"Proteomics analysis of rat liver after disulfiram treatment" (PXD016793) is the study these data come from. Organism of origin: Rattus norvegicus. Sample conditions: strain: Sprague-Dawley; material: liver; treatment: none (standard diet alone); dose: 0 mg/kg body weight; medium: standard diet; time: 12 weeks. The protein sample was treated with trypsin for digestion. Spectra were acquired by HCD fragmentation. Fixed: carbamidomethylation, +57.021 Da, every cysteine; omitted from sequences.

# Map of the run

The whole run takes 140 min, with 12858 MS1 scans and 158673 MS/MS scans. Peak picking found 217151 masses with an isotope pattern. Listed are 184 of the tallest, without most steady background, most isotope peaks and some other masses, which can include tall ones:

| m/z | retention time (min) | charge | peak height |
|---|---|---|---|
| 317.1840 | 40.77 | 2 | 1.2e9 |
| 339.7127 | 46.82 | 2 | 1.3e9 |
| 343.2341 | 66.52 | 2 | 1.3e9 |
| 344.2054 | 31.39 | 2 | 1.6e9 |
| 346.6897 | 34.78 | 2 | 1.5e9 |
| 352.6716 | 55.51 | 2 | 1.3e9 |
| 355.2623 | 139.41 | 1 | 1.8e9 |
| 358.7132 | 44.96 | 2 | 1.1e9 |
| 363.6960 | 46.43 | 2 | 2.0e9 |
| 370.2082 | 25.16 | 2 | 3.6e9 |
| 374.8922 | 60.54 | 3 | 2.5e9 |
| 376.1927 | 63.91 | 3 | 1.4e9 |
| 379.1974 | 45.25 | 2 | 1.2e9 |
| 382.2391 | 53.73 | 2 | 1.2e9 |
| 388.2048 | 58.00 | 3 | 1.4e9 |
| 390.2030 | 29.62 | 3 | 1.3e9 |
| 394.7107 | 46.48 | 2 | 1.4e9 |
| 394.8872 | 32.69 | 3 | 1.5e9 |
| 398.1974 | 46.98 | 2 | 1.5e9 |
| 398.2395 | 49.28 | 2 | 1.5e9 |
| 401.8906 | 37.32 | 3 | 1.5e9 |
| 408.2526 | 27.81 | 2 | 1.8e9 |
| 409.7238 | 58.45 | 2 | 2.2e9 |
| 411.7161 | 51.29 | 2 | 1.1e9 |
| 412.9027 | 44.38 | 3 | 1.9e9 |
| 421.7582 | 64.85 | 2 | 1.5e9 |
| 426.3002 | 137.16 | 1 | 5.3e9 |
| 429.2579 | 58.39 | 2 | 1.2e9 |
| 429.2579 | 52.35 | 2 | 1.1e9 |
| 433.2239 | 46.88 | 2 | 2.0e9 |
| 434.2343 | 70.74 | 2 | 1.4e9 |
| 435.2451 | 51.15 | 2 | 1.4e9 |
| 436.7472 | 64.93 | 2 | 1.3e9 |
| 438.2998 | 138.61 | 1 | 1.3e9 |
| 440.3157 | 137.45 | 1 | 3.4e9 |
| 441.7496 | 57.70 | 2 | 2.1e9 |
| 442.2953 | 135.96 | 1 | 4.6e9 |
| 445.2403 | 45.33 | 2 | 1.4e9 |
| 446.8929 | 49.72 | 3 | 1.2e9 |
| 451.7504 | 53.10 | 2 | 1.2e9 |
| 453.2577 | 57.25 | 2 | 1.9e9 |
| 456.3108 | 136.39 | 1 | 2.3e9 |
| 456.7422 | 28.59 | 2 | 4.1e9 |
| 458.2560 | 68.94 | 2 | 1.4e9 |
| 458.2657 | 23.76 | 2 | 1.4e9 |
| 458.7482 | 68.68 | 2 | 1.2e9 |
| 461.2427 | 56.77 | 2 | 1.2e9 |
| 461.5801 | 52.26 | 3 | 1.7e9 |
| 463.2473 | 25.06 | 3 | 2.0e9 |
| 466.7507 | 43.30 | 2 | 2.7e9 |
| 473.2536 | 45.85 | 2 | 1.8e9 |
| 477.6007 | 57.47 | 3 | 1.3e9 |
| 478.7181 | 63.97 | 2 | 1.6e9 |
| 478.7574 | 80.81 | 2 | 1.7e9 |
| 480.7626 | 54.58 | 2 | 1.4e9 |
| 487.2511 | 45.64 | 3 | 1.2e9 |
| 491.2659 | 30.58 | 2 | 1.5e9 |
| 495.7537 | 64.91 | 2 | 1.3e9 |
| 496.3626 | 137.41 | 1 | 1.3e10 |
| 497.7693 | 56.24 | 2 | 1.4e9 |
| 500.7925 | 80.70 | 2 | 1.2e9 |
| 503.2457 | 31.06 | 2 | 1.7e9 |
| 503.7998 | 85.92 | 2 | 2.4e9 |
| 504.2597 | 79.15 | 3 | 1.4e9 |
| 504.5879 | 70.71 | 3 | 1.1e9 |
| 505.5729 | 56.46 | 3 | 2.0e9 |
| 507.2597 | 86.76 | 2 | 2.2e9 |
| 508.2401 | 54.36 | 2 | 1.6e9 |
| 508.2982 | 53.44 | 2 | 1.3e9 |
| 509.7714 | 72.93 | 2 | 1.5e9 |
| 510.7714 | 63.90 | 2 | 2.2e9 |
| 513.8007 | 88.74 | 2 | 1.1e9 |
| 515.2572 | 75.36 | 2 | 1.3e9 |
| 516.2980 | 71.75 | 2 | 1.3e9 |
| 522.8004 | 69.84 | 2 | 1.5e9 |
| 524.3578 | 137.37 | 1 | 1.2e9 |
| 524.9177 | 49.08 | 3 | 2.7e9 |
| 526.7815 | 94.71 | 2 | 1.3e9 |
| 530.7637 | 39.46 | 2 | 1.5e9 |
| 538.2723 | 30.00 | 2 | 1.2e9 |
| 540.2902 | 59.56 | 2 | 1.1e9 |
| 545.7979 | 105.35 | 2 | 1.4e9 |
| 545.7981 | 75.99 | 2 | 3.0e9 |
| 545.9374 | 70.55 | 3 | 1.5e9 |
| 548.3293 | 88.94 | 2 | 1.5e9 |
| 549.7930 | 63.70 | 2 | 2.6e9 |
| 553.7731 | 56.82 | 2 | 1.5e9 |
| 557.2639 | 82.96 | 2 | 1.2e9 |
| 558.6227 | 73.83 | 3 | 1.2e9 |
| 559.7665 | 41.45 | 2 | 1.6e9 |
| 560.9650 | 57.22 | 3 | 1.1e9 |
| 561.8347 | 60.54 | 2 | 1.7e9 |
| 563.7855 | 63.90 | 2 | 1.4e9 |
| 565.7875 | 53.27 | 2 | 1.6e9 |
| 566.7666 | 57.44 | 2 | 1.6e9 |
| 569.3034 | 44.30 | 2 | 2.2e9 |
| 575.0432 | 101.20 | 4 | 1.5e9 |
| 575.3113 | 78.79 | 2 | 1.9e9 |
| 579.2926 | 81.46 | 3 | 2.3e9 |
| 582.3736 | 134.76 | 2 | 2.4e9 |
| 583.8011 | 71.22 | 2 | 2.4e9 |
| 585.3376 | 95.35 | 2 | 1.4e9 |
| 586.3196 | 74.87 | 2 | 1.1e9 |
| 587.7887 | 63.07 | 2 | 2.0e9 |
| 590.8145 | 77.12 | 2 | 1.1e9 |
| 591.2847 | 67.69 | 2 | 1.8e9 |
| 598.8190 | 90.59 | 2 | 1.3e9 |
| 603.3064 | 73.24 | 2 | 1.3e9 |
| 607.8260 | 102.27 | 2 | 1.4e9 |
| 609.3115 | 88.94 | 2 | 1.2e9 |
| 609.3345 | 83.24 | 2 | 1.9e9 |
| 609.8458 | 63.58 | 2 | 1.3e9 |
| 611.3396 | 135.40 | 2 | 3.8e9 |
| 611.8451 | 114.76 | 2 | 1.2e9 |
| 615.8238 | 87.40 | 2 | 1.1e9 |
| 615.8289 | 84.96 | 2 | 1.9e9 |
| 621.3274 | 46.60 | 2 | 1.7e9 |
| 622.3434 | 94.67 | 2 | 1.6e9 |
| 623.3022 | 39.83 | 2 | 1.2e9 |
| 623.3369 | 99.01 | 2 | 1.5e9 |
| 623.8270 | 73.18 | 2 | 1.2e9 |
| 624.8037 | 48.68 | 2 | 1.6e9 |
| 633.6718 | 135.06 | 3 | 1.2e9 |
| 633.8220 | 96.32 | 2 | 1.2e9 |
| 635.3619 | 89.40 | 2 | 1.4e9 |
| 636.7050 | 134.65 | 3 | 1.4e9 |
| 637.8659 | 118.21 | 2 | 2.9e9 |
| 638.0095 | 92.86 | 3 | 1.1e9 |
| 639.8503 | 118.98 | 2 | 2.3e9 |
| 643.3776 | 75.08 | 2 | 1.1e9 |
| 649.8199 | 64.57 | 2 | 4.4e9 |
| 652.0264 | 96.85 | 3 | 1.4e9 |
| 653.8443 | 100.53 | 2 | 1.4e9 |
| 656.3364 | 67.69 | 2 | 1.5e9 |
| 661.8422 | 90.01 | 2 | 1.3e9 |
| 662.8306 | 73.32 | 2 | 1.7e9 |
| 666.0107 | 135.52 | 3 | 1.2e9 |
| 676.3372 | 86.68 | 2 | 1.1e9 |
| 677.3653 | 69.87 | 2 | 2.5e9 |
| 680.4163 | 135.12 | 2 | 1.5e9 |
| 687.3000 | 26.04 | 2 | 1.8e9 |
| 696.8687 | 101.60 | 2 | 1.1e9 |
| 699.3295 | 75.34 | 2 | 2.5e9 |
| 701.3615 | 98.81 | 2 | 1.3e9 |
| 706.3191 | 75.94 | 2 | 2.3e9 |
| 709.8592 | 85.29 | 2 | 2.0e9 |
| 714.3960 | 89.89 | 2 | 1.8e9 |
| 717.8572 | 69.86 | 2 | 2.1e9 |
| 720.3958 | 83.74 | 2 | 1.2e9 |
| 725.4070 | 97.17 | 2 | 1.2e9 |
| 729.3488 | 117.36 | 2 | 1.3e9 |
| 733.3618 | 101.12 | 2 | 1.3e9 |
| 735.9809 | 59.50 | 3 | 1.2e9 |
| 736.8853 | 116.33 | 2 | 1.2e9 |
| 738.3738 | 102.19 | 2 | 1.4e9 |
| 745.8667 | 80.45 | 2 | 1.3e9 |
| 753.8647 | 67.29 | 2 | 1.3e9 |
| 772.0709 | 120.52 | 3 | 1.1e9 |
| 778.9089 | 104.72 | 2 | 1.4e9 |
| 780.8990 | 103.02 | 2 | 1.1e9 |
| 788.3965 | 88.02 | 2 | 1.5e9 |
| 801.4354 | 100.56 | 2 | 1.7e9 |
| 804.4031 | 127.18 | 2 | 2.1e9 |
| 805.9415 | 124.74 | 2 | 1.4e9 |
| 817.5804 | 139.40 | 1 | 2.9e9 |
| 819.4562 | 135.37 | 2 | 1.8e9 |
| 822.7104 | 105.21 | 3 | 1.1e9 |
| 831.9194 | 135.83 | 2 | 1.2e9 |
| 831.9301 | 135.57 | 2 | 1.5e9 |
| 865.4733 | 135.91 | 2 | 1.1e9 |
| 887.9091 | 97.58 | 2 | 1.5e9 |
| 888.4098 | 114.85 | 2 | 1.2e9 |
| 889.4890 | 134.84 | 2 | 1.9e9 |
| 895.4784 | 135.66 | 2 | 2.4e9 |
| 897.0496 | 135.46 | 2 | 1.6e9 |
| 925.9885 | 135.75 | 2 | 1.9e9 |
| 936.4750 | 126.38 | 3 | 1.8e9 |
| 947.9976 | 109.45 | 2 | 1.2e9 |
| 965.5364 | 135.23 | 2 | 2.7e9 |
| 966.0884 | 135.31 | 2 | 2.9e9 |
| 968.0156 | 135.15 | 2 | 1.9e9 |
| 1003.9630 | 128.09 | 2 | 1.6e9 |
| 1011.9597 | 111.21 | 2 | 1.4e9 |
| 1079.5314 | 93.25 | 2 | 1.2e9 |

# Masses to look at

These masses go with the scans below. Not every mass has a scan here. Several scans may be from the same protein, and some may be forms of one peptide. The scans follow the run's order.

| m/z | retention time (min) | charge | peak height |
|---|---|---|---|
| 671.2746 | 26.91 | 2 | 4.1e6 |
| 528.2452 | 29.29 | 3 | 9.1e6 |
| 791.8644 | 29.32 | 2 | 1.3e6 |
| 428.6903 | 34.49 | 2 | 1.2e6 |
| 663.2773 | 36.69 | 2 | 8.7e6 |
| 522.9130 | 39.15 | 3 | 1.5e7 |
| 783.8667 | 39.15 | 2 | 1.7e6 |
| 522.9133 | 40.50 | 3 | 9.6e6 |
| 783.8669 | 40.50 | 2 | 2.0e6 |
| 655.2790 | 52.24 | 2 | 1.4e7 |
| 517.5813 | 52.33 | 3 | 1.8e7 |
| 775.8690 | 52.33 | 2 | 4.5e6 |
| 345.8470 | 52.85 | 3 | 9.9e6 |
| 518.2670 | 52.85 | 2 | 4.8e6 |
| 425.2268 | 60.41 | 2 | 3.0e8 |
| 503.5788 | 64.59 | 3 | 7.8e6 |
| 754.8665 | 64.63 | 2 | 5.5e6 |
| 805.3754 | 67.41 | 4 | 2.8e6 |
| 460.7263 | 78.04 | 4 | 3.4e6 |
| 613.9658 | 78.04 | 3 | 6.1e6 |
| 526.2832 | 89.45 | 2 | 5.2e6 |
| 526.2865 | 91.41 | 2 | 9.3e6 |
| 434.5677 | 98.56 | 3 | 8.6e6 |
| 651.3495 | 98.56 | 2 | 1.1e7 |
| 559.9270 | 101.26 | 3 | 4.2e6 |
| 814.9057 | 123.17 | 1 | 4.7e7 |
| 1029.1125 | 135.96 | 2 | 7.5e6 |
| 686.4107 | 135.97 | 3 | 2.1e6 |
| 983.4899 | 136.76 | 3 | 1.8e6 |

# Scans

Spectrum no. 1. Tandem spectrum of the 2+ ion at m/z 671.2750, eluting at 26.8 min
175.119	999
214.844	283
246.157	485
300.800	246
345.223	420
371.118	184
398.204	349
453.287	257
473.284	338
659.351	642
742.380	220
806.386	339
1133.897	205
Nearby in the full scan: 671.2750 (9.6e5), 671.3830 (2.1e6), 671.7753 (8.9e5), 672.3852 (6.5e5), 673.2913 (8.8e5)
Proposed sequence: EGDSM[Oxidation]M[Oxidation]GEQVAR 99%
What each peak is:
mz,ion
175.119,y1+
246.157,y2+
345.223,y3+
473.284,y4+
659.351,y6+
806.386,y7+
371.118,b4-H2O+

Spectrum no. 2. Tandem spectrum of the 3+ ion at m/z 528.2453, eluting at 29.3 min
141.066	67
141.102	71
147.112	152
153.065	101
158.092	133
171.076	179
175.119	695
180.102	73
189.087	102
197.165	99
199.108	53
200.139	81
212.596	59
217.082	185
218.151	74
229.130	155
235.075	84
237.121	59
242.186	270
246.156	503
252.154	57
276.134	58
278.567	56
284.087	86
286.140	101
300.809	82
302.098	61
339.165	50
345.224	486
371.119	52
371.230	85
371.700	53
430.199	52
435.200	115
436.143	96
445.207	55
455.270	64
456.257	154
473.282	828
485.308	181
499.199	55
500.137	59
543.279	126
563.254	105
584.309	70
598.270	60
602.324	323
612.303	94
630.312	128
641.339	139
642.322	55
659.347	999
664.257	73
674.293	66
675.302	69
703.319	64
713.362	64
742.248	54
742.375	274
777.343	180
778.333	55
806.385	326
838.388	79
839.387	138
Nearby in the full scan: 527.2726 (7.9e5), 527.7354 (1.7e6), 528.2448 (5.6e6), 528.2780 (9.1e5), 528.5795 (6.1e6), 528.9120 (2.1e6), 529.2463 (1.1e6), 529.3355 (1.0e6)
Against scan 1, this peptide measures about 241.18 Da heavier. Shared peaks include scan 1's y1+, y2+, y3+, y4+, y6+ and y7+.
Proposed sequence: LKEGDSM[Oxidation]M[Oxidation]GEQVAR 99%
What each peak is:
mz,ion
175.119,y1+
246.156,y2+
345.224,y3+
473.282,y4+
602.324,y5+
659.347,y6+
806.385,y7+
242.186,b2+
371.230,b3+
543.279,b5+
630.312,b6+
777.343,b7+
158.092,y1-NH3+
229.130,y2-NH3+
455.270,y4-H2O+
456.257,y4-NH3+
584.309,y5-H2O+
641.339,y6-H2O+
642.322,y6-NH3+
612.303,b6-H2O+
235.075,int SM[Oxidation]
284.087,int EGD-H2O
302.098,int EGD

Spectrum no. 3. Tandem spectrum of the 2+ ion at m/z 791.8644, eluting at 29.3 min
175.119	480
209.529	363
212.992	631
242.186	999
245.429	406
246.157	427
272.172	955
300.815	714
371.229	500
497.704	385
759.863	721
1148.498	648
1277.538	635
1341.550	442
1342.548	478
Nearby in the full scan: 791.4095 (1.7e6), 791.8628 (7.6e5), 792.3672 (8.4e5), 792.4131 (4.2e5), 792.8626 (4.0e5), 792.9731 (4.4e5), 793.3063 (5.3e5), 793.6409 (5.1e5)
The same neutral mass as scan 2, in a different charge state and at about the same time. Shared peaks include that scan's b2+, b3+, y1+ and y2+.
Proposed sequence: LKEGDSM[Oxidation]M[Oxidation]GEQVAR 90%
What each peak is:
mz,ion
175.119,y1+
246.157,y2+
1341.550,y12+
242.186,b2+
371.229,b3+
1148.498,y11-CH4SO+
1277.538,y12-CH4SO+
759.863,precursor-CH4SO++
1342.548,y12+ isotope

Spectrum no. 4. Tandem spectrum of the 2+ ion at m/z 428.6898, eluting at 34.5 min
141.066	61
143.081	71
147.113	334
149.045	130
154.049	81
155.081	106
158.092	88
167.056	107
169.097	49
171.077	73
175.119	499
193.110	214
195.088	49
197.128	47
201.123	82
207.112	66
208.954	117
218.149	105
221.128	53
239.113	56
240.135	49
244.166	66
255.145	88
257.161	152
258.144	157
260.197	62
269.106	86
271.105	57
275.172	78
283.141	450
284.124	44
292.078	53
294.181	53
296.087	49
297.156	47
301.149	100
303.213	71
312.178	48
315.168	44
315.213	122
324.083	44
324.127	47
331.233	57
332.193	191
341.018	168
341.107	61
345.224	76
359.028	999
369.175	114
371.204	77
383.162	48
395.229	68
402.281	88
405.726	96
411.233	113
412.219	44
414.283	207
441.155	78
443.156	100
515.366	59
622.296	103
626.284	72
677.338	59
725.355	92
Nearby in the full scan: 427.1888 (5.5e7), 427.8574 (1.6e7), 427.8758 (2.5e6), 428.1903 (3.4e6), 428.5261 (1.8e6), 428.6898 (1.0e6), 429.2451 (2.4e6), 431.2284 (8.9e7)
Proposed sequence: SM[Oxidation]CMLAK 55% / SMCM[Oxidation]LAK 35%
The peaks do not settle the modification site.
What each peak is for the first candidate:
mz,ion
147.113,y1+
218.149,y2+
331.233,y3+
622.296,y5+
201.123,y2-NH3+
171.077,b2-CH4SO+

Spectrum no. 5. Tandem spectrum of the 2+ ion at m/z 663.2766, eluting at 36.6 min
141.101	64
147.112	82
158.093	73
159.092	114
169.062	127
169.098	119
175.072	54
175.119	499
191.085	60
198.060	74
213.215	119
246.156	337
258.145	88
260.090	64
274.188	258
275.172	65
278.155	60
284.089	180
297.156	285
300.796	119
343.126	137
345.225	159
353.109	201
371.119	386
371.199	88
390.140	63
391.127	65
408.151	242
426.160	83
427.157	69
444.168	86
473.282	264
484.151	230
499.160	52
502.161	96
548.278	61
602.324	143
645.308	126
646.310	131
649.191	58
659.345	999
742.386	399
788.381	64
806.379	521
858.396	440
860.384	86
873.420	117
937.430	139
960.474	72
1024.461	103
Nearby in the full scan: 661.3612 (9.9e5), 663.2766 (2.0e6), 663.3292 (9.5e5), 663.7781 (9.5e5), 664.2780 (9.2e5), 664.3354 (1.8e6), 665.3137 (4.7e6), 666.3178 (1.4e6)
Relative to scan 1, the neutral mass is about 16.00 Da lighter. The peaks in common include scan 1's y1+, y2+, y3+, y4+, y6+ and y7+.
Proposed sequence: EGDSMM[Oxidation]GEQVAR 99%
What each peak is:
mz,ion
175.119,y1+
246.156,y2+
345.225,y3+
473.282,y4+
602.324,y5+
659.345,y6+
806.379,y7+
937.430,y8+
1024.461,y9+
158.093,y1-NH3+
742.386,y7-CH4SO+
788.381,y7-H2O+
873.420,y8-CH4SO+
169.062,b2-H2O+
284.089,b3-H2O+
371.119,b4-H2O+
502.161,b5-H2O+
649.191,b6-H2O+
260.090,int GDS
391.127,int GDSM

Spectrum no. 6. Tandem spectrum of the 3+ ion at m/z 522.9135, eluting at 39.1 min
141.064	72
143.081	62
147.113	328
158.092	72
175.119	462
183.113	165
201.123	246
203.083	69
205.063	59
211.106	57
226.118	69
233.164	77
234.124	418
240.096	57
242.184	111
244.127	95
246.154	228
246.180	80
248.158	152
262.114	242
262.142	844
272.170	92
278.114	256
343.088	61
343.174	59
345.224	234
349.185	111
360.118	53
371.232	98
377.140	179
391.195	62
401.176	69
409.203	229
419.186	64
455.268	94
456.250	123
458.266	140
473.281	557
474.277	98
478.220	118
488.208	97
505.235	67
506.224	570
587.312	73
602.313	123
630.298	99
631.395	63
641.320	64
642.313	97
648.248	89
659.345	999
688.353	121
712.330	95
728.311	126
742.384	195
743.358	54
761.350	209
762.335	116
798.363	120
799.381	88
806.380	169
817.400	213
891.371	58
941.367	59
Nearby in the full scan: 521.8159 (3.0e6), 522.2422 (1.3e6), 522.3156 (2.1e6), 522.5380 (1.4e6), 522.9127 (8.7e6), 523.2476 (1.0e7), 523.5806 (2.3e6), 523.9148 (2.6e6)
Compared with scan 2, this peptide measures about 16.00 Da lighter. Shared peaks include scan 2's b3+, b6+, y1+, y2+, y3+, y4+, y6+ and y7+. Moved by the same mass: that scan's b7+ to 761.350.
Proposed sequence: LKEGDSMM[Oxidation]GEQVAR 99%
What each peak is:
mz,ion
175.119,y1+
246.154,y2+
345.224,y3+
473.281,y4+
659.345,y6+
806.380,y7+
242.184,b2+
371.232,b3+
630.298,b6+
761.350,b7+
158.092,y1-NH3+
455.268,y4-H2O+
456.250,y4-NH3+
642.313,y6-NH3+
742.384,y7-CH4SO+
891.371,b8-NH3+
602.313,a6+

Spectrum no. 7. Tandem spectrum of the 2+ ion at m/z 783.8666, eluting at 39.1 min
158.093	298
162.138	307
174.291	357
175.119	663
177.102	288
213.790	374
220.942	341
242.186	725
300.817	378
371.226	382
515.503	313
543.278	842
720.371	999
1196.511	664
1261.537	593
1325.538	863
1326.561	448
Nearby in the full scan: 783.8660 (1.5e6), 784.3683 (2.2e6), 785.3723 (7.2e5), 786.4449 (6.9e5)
Same neutral mass as scan 6, in a different charge state and at about the same time. A modification may sit on another residue here, which would move the fragments between the two sites. Shared peaks include scan 6's b2+, b3+ and y1+.
Proposed sequence: LKEGDSM[Oxidation]MGEQVAR 55% / LKEGDSMM[Oxidation]GEQVAR 35%
The peaks do not settle the modification site.
What each peak is for the first candidate:
mz,ion
175.119,y1+
1196.511,y11+
1325.538,y12+
242.186,b2+
371.226,b3+
543.278,b5+
158.093,y1-NH3+
1261.537,y12-CH4SO+

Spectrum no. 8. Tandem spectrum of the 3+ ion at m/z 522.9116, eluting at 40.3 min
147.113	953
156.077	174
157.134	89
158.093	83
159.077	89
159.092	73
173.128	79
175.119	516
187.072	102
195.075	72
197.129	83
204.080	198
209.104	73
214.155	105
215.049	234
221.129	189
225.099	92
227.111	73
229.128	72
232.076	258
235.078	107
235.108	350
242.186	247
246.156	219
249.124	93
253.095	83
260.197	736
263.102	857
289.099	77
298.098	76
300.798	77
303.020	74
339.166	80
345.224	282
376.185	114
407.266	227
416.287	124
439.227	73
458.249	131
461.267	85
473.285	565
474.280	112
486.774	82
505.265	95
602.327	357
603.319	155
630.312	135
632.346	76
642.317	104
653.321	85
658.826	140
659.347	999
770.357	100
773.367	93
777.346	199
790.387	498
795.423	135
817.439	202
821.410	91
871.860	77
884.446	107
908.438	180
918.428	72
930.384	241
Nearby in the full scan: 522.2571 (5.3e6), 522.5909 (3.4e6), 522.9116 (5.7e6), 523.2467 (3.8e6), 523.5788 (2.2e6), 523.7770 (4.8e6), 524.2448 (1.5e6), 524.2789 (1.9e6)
Same precursor as scan 6. A modification may sit on another residue here, which would move the fragments between the two sites. Shared peaks include scan 6's b2+, b6+, y1+, y2+, y3+, y4+ and y6+.
Proposed sequence: LKEGDSM[Oxidation]MGEQVAR 99%
What each peak is:
mz,ion
175.119,y1+
246.156,y2+
345.224,y3+
473.285,y4+
602.327,y5+
659.347,y6+
790.387,y7+
242.186,b2+
630.312,b6+
777.346,b7+
158.093,y1-NH3+
229.128,y2-NH3+
642.317,y6-NH3+
773.367,y7-NH3+

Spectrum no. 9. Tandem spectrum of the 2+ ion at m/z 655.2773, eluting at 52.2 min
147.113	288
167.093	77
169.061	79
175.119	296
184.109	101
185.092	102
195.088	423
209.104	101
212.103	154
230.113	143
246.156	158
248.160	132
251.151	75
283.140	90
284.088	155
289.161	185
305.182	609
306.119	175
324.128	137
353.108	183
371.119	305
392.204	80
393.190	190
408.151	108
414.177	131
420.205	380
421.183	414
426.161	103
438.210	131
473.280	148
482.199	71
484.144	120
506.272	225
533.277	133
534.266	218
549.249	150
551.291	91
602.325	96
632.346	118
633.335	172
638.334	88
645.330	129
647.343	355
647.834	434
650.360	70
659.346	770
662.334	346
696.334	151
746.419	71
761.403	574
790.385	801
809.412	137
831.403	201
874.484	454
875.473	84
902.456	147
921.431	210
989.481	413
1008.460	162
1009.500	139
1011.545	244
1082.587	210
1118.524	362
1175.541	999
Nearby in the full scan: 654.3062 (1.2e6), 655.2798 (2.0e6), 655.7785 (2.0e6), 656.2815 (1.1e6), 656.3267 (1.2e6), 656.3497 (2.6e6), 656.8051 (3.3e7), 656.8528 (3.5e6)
Compared with scan 5, the neutral mass is about 16.00 Da lighter. The peaks in common include scan 5's y1+, y2+, y4+, y5+ and y6+. Moved by the same mass: scan 5's y7+ to 790.385, y8+ to 921.431, y9+ to 1008.460.
Proposed sequence: EGDSMMGEQVAR 99%
What each peak is:
mz,ion
175.119,y1+
246.156,y2+
473.280,y4+
602.325,y5+
659.346,y6+
790.385,y7+
921.431,y8+
1008.460,y9+
169.061,b2-H2O+
284.088,b3-H2O+
371.119,b4-H2O+

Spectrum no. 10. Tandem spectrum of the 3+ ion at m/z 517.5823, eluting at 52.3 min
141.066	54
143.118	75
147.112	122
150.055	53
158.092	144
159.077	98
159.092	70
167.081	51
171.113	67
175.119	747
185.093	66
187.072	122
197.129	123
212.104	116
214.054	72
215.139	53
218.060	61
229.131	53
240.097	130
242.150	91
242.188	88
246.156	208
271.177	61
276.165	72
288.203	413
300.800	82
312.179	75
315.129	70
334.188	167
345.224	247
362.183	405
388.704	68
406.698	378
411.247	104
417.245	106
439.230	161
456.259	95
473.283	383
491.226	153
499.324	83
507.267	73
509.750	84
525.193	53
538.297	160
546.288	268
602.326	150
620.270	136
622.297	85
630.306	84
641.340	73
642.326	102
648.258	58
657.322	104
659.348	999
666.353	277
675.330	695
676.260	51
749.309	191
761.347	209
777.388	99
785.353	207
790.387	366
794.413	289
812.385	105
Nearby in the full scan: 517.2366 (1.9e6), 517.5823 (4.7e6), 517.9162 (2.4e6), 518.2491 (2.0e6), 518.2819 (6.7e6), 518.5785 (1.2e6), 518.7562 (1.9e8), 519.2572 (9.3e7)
Compared with scan 8, this peptide measures about 15.99 Da lighter. Shared peaks include scan 8's b6+, y1+, y2+, y3+, y4+, y5+, y6+ and y7+. Shifted by that mass: that scan's b7+ to 761.347.
Proposed sequence: LKEGDSMMGEQVAR 99%
What each peak is:
mz,ion
175.119,y1+
246.156,y2+
345.224,y3+
473.283,y4+
602.326,y5+
659.348,y6+
790.387,y7+
242.188,b2+
630.306,b6+
761.347,b7+
158.092,y1-NH3+
229.131,y2-NH3+
456.259,y4-NH3+
641.340,y6-H2O+
642.326,y6-NH3+
315.129,int GEQ

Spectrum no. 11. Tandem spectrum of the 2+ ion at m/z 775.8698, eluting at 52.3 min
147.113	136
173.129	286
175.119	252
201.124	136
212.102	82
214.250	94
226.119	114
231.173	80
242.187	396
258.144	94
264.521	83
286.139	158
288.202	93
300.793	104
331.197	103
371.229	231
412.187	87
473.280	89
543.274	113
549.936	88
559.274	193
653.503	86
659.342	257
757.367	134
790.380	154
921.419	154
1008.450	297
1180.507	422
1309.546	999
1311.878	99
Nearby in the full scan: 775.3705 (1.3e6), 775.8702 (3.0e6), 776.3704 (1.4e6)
The same neutral mass as scan 10, in a different charge state and at about the same time. Shared peaks include scan 10's b2+, y1+, y4+, y6+ and y7+.
Proposed sequence: LKEGDSMMGEQVAR 99%
What each peak is:
mz,ion
175.119,y1+
473.280,y4+
659.342,y6+
790.380,y7+
921.419,y8+
1008.450,y9+
1180.507,y11+
1309.546,y12+
242.187,b2+
371.229,b3+
543.274,b5+
258.144,int KE

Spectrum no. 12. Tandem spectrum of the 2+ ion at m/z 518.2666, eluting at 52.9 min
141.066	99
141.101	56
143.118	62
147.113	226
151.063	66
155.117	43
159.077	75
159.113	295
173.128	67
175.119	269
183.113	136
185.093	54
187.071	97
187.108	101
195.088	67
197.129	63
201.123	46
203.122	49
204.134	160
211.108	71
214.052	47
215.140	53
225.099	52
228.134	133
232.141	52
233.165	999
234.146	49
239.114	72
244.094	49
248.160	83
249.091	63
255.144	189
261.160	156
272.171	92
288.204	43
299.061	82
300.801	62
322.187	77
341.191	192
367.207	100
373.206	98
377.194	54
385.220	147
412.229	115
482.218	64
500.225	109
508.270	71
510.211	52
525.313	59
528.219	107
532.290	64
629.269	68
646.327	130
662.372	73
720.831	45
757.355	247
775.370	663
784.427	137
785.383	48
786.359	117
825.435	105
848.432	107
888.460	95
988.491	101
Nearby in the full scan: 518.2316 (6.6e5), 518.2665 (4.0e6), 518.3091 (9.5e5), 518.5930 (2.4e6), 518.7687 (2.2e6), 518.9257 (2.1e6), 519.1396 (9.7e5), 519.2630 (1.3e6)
Proposed sequence: FIENFHTK 99%
What each peak is:
mz,ion
147.113,y1+
248.160,y2+
385.220,y3+
532.290,y4+
646.327,y5+
775.370,y6+
888.460,y7+
261.160,b2+
367.207,y3-H2O+
757.355,y6-H2O+
233.165,a2+
500.225,int NFHT
528.219,int ENFH

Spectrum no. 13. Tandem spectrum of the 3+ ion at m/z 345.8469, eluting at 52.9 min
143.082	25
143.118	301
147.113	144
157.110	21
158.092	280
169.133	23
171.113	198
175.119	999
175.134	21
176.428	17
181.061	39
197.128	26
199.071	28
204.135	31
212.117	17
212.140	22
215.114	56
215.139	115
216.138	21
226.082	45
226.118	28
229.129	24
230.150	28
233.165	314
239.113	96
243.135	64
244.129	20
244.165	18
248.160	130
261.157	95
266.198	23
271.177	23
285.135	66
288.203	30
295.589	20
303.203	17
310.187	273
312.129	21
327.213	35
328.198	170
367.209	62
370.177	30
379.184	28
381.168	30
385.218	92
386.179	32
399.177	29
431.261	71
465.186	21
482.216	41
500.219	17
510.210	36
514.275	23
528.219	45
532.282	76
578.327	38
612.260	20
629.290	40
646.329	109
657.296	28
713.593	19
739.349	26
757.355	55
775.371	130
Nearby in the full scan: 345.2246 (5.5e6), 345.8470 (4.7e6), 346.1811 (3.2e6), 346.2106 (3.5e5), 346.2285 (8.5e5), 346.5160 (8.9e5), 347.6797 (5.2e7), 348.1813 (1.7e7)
The same neutral mass as scan 12, in a different charge state and at about the same time. Shared peaks include scan 12's b2+, y1+, y2+, y3+, y4+, y5+ and y6+.
Proposed sequence: FIENFHTK 99%
What each peak is:
mz,ion
147.113,y1+
248.160,y2+
385.218,y3+
532.282,y4+
646.329,y5+
775.371,y6+
261.157,b2+
230.150,y2-H2O+
367.209,y3-H2O+
514.275,y4-H2O+
757.355,y6-H2O+
379.184,y6-H2O++
386.179,b6-NH3++
233.165,a2+
399.177,int NFH
528.219,int ENFH

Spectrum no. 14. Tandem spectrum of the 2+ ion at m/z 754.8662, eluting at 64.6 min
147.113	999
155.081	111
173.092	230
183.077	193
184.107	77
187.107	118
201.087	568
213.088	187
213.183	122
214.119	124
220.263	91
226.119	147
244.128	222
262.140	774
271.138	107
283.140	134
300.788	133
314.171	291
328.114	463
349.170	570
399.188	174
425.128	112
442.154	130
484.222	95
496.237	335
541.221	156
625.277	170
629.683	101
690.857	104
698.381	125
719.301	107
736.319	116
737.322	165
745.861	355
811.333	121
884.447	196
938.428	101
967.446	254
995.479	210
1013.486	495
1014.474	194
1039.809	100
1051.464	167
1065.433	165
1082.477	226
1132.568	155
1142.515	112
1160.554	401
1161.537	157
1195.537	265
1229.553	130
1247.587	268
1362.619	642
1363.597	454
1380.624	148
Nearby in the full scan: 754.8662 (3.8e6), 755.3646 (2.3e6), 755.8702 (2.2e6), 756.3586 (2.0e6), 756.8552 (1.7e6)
Proposed sequence: EALIDRGEEFSDK 99%
What each peak is:
mz,ion
147.113,y1+
262.140,y2+
349.170,y3+
496.237,y4+
625.277,y5+
811.333,y7+
967.446,y8+
484.222,y8++
1082.477,y9+
1195.537,y10+
201.087,b2+
314.171,b3+
698.381,b6+
884.447,b8+
1013.486,b9+
1160.554,b10+
1247.587,b11+
1362.619,b12+
244.128,y2-H2O+
736.319,y6-H2O+
1065.433,y9-NH3+
183.077,b2-H2O+
995.479,b9-H2O+
173.092,a2+
745.861,precursor-H2O++

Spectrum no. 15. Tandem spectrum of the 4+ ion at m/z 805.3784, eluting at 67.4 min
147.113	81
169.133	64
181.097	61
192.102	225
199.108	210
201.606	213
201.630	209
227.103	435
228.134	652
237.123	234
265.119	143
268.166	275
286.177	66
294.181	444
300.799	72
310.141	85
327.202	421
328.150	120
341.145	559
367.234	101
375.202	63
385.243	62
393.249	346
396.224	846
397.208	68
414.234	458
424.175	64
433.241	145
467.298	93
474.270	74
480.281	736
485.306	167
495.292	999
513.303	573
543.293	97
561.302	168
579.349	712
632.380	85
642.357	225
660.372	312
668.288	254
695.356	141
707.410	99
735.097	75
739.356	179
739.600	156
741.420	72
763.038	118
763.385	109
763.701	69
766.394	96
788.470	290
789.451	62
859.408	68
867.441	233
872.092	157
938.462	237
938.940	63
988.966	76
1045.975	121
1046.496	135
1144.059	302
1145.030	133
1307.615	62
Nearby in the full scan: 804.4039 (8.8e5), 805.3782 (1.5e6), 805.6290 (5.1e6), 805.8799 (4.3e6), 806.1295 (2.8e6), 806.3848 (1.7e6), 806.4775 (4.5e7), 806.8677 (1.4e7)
Proposed sequence: YTPENPTEPVNTSAGHYGVEHATAATTSSTK 90%
What each peak is:
mz,ion
147.113,y1+
695.356,y7+
766.394,y8+
867.441,y9+
938.462,y10+
859.408,y17++
988.966,y20++
1045.975,y21++
1144.059,y23++
763.038,y23+++
1307.615,y26++
872.092,y26+++
265.119,b2+
237.123,a2+

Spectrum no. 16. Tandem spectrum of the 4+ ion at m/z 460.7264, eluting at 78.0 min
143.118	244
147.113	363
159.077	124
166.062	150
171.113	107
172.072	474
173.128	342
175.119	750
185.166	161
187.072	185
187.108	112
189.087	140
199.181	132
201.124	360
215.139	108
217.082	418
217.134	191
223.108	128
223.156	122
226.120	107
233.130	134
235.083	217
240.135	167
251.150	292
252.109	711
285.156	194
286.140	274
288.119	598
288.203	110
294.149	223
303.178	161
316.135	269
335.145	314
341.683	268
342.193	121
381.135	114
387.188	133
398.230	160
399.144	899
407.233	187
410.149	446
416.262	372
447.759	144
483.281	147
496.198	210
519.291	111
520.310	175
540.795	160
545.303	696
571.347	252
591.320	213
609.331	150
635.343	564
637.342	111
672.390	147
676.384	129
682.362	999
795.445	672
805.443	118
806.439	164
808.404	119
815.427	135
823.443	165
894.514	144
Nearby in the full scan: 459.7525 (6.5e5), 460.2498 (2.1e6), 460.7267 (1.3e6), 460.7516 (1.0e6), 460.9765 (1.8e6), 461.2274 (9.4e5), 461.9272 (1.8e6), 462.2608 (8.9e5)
Proposed sequence: NHM[Oxidation]PYTDAVLHEIQR 99%
What each peak is:
mz,ion
175.119,y1+
303.178,y2+
416.262,y3+
545.303,y4+
682.362,y5+
341.683,y5++
795.445,y6+
398.230,y6++
894.514,y7+
447.759,y7++
483.281,y8++
540.795,y9++
591.320,y10++
252.109,b2+
399.144,b3+
496.198,b4+
235.083,b2-NH3+
335.145,b3-CH4SO+
381.135,b3-H2O+
143.118,int AV-CO
159.077,int DA-CO
171.113,int AV
187.072,int DA
189.087,int TD-CO
217.082,int TD
223.156,int LH-CO
251.150,int LH
286.140,int DAV
288.119,int TDA
387.188,int TDAV

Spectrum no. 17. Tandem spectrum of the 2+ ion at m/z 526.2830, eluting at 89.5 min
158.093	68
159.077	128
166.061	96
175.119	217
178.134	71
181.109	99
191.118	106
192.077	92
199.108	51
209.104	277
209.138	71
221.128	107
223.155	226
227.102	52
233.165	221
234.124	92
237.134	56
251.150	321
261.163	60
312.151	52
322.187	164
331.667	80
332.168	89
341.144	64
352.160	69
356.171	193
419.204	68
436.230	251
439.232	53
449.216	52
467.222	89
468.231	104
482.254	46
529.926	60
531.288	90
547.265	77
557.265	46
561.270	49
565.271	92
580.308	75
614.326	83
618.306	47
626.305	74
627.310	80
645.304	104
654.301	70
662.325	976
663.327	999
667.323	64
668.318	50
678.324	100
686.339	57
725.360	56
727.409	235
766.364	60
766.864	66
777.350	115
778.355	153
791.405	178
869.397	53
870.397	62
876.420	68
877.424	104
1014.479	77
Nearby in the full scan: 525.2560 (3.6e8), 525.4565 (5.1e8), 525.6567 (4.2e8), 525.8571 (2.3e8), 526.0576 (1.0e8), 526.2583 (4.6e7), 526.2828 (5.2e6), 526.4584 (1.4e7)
Proposed sequence: FILM[Oxidation]EINR 90%
What each peak is:
mz,ion
175.119,y1+
531.288,y4+
678.324,y5+
791.405,y6+
261.163,b2+
158.093,y1-NH3+
614.326,y5-CH4SO+
727.409,y6-CH4SO+
233.165,a2+

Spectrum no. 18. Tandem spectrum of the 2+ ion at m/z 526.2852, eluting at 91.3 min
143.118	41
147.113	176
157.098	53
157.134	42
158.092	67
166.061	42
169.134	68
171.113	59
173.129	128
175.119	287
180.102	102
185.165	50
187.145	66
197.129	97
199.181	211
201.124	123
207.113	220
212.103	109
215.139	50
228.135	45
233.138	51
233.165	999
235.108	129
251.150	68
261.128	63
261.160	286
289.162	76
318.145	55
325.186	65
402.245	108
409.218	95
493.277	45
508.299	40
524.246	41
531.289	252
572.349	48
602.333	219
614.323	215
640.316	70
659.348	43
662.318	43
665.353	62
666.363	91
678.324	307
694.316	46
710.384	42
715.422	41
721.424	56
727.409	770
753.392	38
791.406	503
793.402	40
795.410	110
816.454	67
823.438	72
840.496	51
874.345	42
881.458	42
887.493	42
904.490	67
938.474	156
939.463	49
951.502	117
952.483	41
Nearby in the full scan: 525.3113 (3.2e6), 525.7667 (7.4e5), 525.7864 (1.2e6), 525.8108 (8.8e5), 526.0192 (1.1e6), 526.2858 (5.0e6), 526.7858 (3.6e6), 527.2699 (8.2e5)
The same precursor as scan 17, but 2 min later. Recurring here: that scan's b2+, y1+, y4+, y5+ and y6+.
Proposed sequence: FILM[Oxidation]EINR 99%
What each peak is:
mz,ion
175.119,y1+
289.162,y2+
402.245,y3+
531.289,y4+
678.324,y5+
791.406,y6+
904.490,y7+
261.160,b2+
158.092,y1-NH3+
614.323,y5-CH4SO+
727.409,y6-CH4SO+
840.496,y7-CH4SO+
233.165,a2+

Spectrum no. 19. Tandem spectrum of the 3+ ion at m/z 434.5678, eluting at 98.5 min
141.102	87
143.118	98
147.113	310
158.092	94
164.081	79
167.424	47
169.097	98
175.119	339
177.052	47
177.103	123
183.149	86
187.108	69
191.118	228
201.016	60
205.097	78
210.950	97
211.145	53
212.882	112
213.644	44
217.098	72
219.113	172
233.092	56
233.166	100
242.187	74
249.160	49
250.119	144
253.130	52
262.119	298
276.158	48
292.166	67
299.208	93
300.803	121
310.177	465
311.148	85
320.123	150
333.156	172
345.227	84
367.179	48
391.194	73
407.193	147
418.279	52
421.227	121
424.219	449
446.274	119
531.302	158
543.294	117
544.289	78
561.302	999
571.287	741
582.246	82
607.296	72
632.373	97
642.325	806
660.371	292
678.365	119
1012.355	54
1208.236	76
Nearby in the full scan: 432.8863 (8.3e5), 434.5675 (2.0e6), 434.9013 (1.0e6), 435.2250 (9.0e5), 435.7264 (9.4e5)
Proposed sequence: KLGFDVAFNYK 99%
What each peak is:
mz,ion
147.113,y1+
310.177,y2+
424.219,y3+
571.287,y4+
642.325,y5+
242.187,b2+
299.208,b3+
446.274,b4+
561.302,b5+
660.371,b6+
292.166,y2-H2O+
407.193,y3-NH3+
141.102,b3-H2O++
543.294,b5-H2O+
418.279,a4+
632.373,a6+
177.103,int GF-CO
191.118,int AF-CO
205.097,int GF
219.113,int AF
262.119,int FN
320.123,int GFD
333.156,int AFN

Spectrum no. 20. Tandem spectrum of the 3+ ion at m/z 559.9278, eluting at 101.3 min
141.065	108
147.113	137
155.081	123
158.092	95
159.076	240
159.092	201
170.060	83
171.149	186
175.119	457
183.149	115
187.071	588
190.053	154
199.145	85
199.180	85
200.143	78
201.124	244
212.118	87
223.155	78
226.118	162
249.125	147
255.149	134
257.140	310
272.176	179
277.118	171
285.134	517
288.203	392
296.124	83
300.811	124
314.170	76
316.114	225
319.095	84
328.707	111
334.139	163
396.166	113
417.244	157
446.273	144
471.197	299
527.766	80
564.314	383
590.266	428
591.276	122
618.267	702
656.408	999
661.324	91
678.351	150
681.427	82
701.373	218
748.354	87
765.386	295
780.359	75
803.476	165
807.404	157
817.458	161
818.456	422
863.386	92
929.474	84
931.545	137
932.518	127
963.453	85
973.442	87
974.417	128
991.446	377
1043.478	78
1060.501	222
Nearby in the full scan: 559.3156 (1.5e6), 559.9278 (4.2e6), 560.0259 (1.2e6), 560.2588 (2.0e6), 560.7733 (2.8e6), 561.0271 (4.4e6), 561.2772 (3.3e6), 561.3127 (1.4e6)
Proposed sequence: HFEGFPT[Dehydrated]DSNFELR 70% / HFEGFPTD[Dehydrated]SNFELR 15%
The peaks do not settle the modification site.
What each peak is for the first candidate:
mz,ion
175.119,y1+
288.203,y2+
417.244,y3+
564.314,y4+
678.351,y5+
765.386,y6+
963.453,y8+
1060.501,y9+
285.134,b2+
471.197,b4+
618.267,b5+
158.092,y1-NH3+
661.324,y5-NH3+
863.386,y7-NH3+
1043.478,y9-NH3+
396.166,b3-H2O+
257.140,a2+
296.124,int PT[Dehydrated]D
334.139,int FEG

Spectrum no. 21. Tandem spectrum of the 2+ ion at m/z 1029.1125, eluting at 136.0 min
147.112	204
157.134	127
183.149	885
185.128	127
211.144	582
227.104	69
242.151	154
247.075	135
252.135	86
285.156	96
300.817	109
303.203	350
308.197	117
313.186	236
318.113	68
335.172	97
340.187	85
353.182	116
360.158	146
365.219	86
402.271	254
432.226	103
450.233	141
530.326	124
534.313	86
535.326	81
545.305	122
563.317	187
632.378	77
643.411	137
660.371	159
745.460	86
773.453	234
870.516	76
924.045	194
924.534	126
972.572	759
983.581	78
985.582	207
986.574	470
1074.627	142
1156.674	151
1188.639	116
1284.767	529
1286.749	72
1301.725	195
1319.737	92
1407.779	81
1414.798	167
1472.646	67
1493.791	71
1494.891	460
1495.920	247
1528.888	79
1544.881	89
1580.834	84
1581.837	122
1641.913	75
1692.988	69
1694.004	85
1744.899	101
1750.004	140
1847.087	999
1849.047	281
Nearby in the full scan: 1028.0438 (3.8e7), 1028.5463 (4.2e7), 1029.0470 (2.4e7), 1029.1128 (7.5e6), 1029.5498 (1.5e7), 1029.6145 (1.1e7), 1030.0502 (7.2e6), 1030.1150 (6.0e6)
Proposed sequence: LPPGPTPLPIFGNILQVGVK 99%
What each peak is:
mz,ion
147.112,y1+
303.203,y3+
402.271,y4+
530.326,y5+
643.411,y6+
1074.627,y10+
1284.767,y12+
1494.891,y14+
1692.988,y16+
1750.004,y17+
1847.087,y18+
924.045,y18++
972.572,y19++
211.144,b2+
308.197,b3+
365.219,b4+
563.317,b6+
660.371,b7+
773.453,b8+
870.516,b9+
983.581,b10+
1301.725,b13+
1414.798,b14+
545.305,b6-H2O+
183.149,a2+
535.326,a6+
632.378,a7+
745.460,a8+
242.151,int LQ
252.135,int PPG
285.156,int GNI
353.182,int PGPT
432.226,int IFGN
450.233,int PPGPT
1694.004,y16+ isotope

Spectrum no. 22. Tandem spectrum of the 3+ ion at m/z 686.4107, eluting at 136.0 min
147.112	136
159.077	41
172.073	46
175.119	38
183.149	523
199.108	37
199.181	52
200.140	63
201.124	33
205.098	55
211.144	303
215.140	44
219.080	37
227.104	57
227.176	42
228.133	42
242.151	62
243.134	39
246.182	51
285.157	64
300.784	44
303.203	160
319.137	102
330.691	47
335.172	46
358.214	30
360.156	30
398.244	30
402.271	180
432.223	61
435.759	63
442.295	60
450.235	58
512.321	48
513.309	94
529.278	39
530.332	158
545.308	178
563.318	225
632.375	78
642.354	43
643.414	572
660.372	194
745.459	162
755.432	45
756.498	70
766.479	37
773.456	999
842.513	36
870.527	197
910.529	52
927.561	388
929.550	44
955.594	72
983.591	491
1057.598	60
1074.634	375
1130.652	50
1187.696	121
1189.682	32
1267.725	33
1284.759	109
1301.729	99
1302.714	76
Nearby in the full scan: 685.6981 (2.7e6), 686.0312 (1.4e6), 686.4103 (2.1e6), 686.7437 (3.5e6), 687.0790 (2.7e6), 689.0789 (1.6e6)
The same neutral mass as scan 21, in a different charge state and at about the same time. The peaks in common include that scan's b13+, y1+, y3+, y4+, y5+, y6+, y10+ and y12+.
Proposed sequence: LPPGPTPLPIFGNILQVGVK 95%
What each peak is:
mz,ion
147.112,y1+
246.182,y2+
303.203,y3+
402.271,y4+
530.332,y5+
643.414,y6+
756.498,y7+
927.561,y9+
1074.634,y10+
1284.759,y12+
211.144,b2+
563.318,b6+
660.372,b7+
773.456,b8+
983.591,b10+
1130.652,b11+
1187.696,b12+
1301.729,b13+
513.309,y5-NH3+
910.529,y9-NH3+
1057.598,y10-NH3+
1267.725,y12-NH3+
545.308,b6-H2O+
642.354,b7-H2O+
183.149,a2+
632.375,a7+
745.459,a8+
955.594,a10+
172.073,int GN
199.108,int PT
199.181,int IL-CO
200.140,int NI-CO
205.098,int FG
227.176,int IL
228.133,int NI
242.151,int LQ
285.157,int GNI
358.214,int PIF
432.223,int IFGN
450.235,int PPGPT
529.278,int PIFGN

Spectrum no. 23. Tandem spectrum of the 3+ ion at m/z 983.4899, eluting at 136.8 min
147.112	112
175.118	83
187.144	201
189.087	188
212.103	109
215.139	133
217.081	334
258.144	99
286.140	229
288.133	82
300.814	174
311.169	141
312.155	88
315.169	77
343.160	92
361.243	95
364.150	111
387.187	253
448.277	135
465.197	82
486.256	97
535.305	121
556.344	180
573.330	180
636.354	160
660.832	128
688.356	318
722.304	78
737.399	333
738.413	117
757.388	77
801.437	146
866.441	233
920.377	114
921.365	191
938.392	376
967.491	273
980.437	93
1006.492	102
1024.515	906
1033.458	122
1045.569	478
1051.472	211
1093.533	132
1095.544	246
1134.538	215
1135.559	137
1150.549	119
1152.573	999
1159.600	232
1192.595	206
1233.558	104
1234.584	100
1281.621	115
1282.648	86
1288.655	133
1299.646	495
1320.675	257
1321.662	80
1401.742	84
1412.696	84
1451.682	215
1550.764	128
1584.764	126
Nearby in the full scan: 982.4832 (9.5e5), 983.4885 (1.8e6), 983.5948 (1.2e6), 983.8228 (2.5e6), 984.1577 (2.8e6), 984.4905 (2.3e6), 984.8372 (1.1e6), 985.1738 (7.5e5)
Proposed sequence: SEFTMDNLIVTIGDLFGAGTETTSSTIK 99%
What each peak is:
mz,ion
147.112,y1+
361.243,y3+
448.277,y4+
535.305,y5+
636.354,y6+
737.399,y7+
866.441,y8+
967.491,y9+
1024.515,y10+
1095.544,y11+
1152.573,y12+
1299.646,y13+
1584.764,y16+
217.081,b2+
364.150,b3+
465.197,b4+
938.392,b8+
1051.472,b9+
1150.549,b10+
1006.492,y10-H2O+
1135.559,y12-NH3+
1281.621,y13-H2O+
920.377,b8-H2O+
921.365,b8-NH3+
1033.458,b9-H2O+
1233.558,b11-H2O+
189.087,a2+
187.144,int TI-CO
215.139,int TI
286.140,int IGD
343.160,int DNL
387.187,int TIGD

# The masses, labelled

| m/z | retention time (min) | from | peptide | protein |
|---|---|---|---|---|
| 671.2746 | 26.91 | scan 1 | EGDSM[Oxidation]M[Oxidation]GEQVAR | Ptgr1 |
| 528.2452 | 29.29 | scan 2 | LKEGDSM[Oxidation]M[Oxidation]GEQVAR | Ptgr1 |
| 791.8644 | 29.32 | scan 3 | LKEGDSM[Oxidation]M[Oxidation]GEQVAR | Ptgr1 |
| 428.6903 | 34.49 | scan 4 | SM[Oxidation]CMLAK (site uncertain) | Cyp2c70 |
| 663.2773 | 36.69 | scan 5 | EGDSMM[Oxidation]GEQVAR | Ptgr1 |
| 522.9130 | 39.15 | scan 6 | LKEGDSMM[Oxidation]GEQVAR | Ptgr1 |
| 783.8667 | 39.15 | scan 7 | LKEGDSM[Oxidation]MGEQVAR (site uncertain) | Ptgr1 |
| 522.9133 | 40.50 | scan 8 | LKEGDSM[Oxidation]MGEQVAR | Ptgr1 |
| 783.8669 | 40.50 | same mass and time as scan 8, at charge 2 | LKEGDSM[Oxidation]MGEQVAR | Ptgr1 |
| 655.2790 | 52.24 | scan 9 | EGDSMMGEQVAR | Ptgr1 |
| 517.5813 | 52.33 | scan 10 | LKEGDSMMGEQVAR | Ptgr1 |
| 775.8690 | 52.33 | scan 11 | LKEGDSMMGEQVAR | Ptgr1 |
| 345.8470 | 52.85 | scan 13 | FIENFHTK | Cyp2c70 |
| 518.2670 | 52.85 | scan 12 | FIENFHTK | Cyp2c70 |
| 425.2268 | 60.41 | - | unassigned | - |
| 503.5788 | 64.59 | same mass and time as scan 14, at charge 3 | EALIDRGEEFSDK | Cyp2c70 |
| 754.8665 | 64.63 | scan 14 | EALIDRGEEFSDK | Cyp2c70 |
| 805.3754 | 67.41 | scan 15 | YTPENPTEPVNTSAGHYGVEHATAATTSSTK | Yes1 |
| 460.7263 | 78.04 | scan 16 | NHM[Oxidation]PYTDAVLHEIQR | Cyp2c70 |
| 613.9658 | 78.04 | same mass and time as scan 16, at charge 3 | NHM[Oxidation]PYTDAVLHEIQR | Cyp2c70 |
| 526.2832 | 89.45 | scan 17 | FILM[Oxidation]EINR | Cyp2c70 |
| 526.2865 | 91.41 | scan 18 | FILM[Oxidation]EINR | Cyp2c70 |
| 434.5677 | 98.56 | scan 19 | KLGFDVAFNYK | Ptgr1 |
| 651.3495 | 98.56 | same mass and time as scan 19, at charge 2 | KLGFDVAFNYK | Ptgr1 |
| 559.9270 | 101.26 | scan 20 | HFEGFPT[Dehydrated]DSNFELR (site uncertain) | Ptgr1 |
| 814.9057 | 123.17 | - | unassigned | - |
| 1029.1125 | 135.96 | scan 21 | LPPGPTPLPIFGNILQVGVK | Cyp2c70 |
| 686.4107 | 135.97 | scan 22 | LPPGPTPLPIFGNILQVGVK | Cyp2c70 |
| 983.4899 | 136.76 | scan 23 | SEFTMDNLIVTIGDLFGAGTETTSSTIK | Cyp2c70 |

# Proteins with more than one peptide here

- Scans 1, 2, 3, 5, 6, 7, 8, 9, 10, 11, 19 and 20: 4 peptides of Prostaglandin reductase 1 (Ptgr1, P97584). These scans cover residues 12-25, 57-70 and 184-194 of its 329 residues.
- Scans 4, 12, 13, 14, 16, 17, 18, 21, 22 and 23: 7 peptides of Cytochrome P450 2C70 (Cyp2c70, P19225). These scans cover residues 29-48, 53-59, 85-97, 197-204, 242-249, 279-306 and 342-356 of its 489 residues.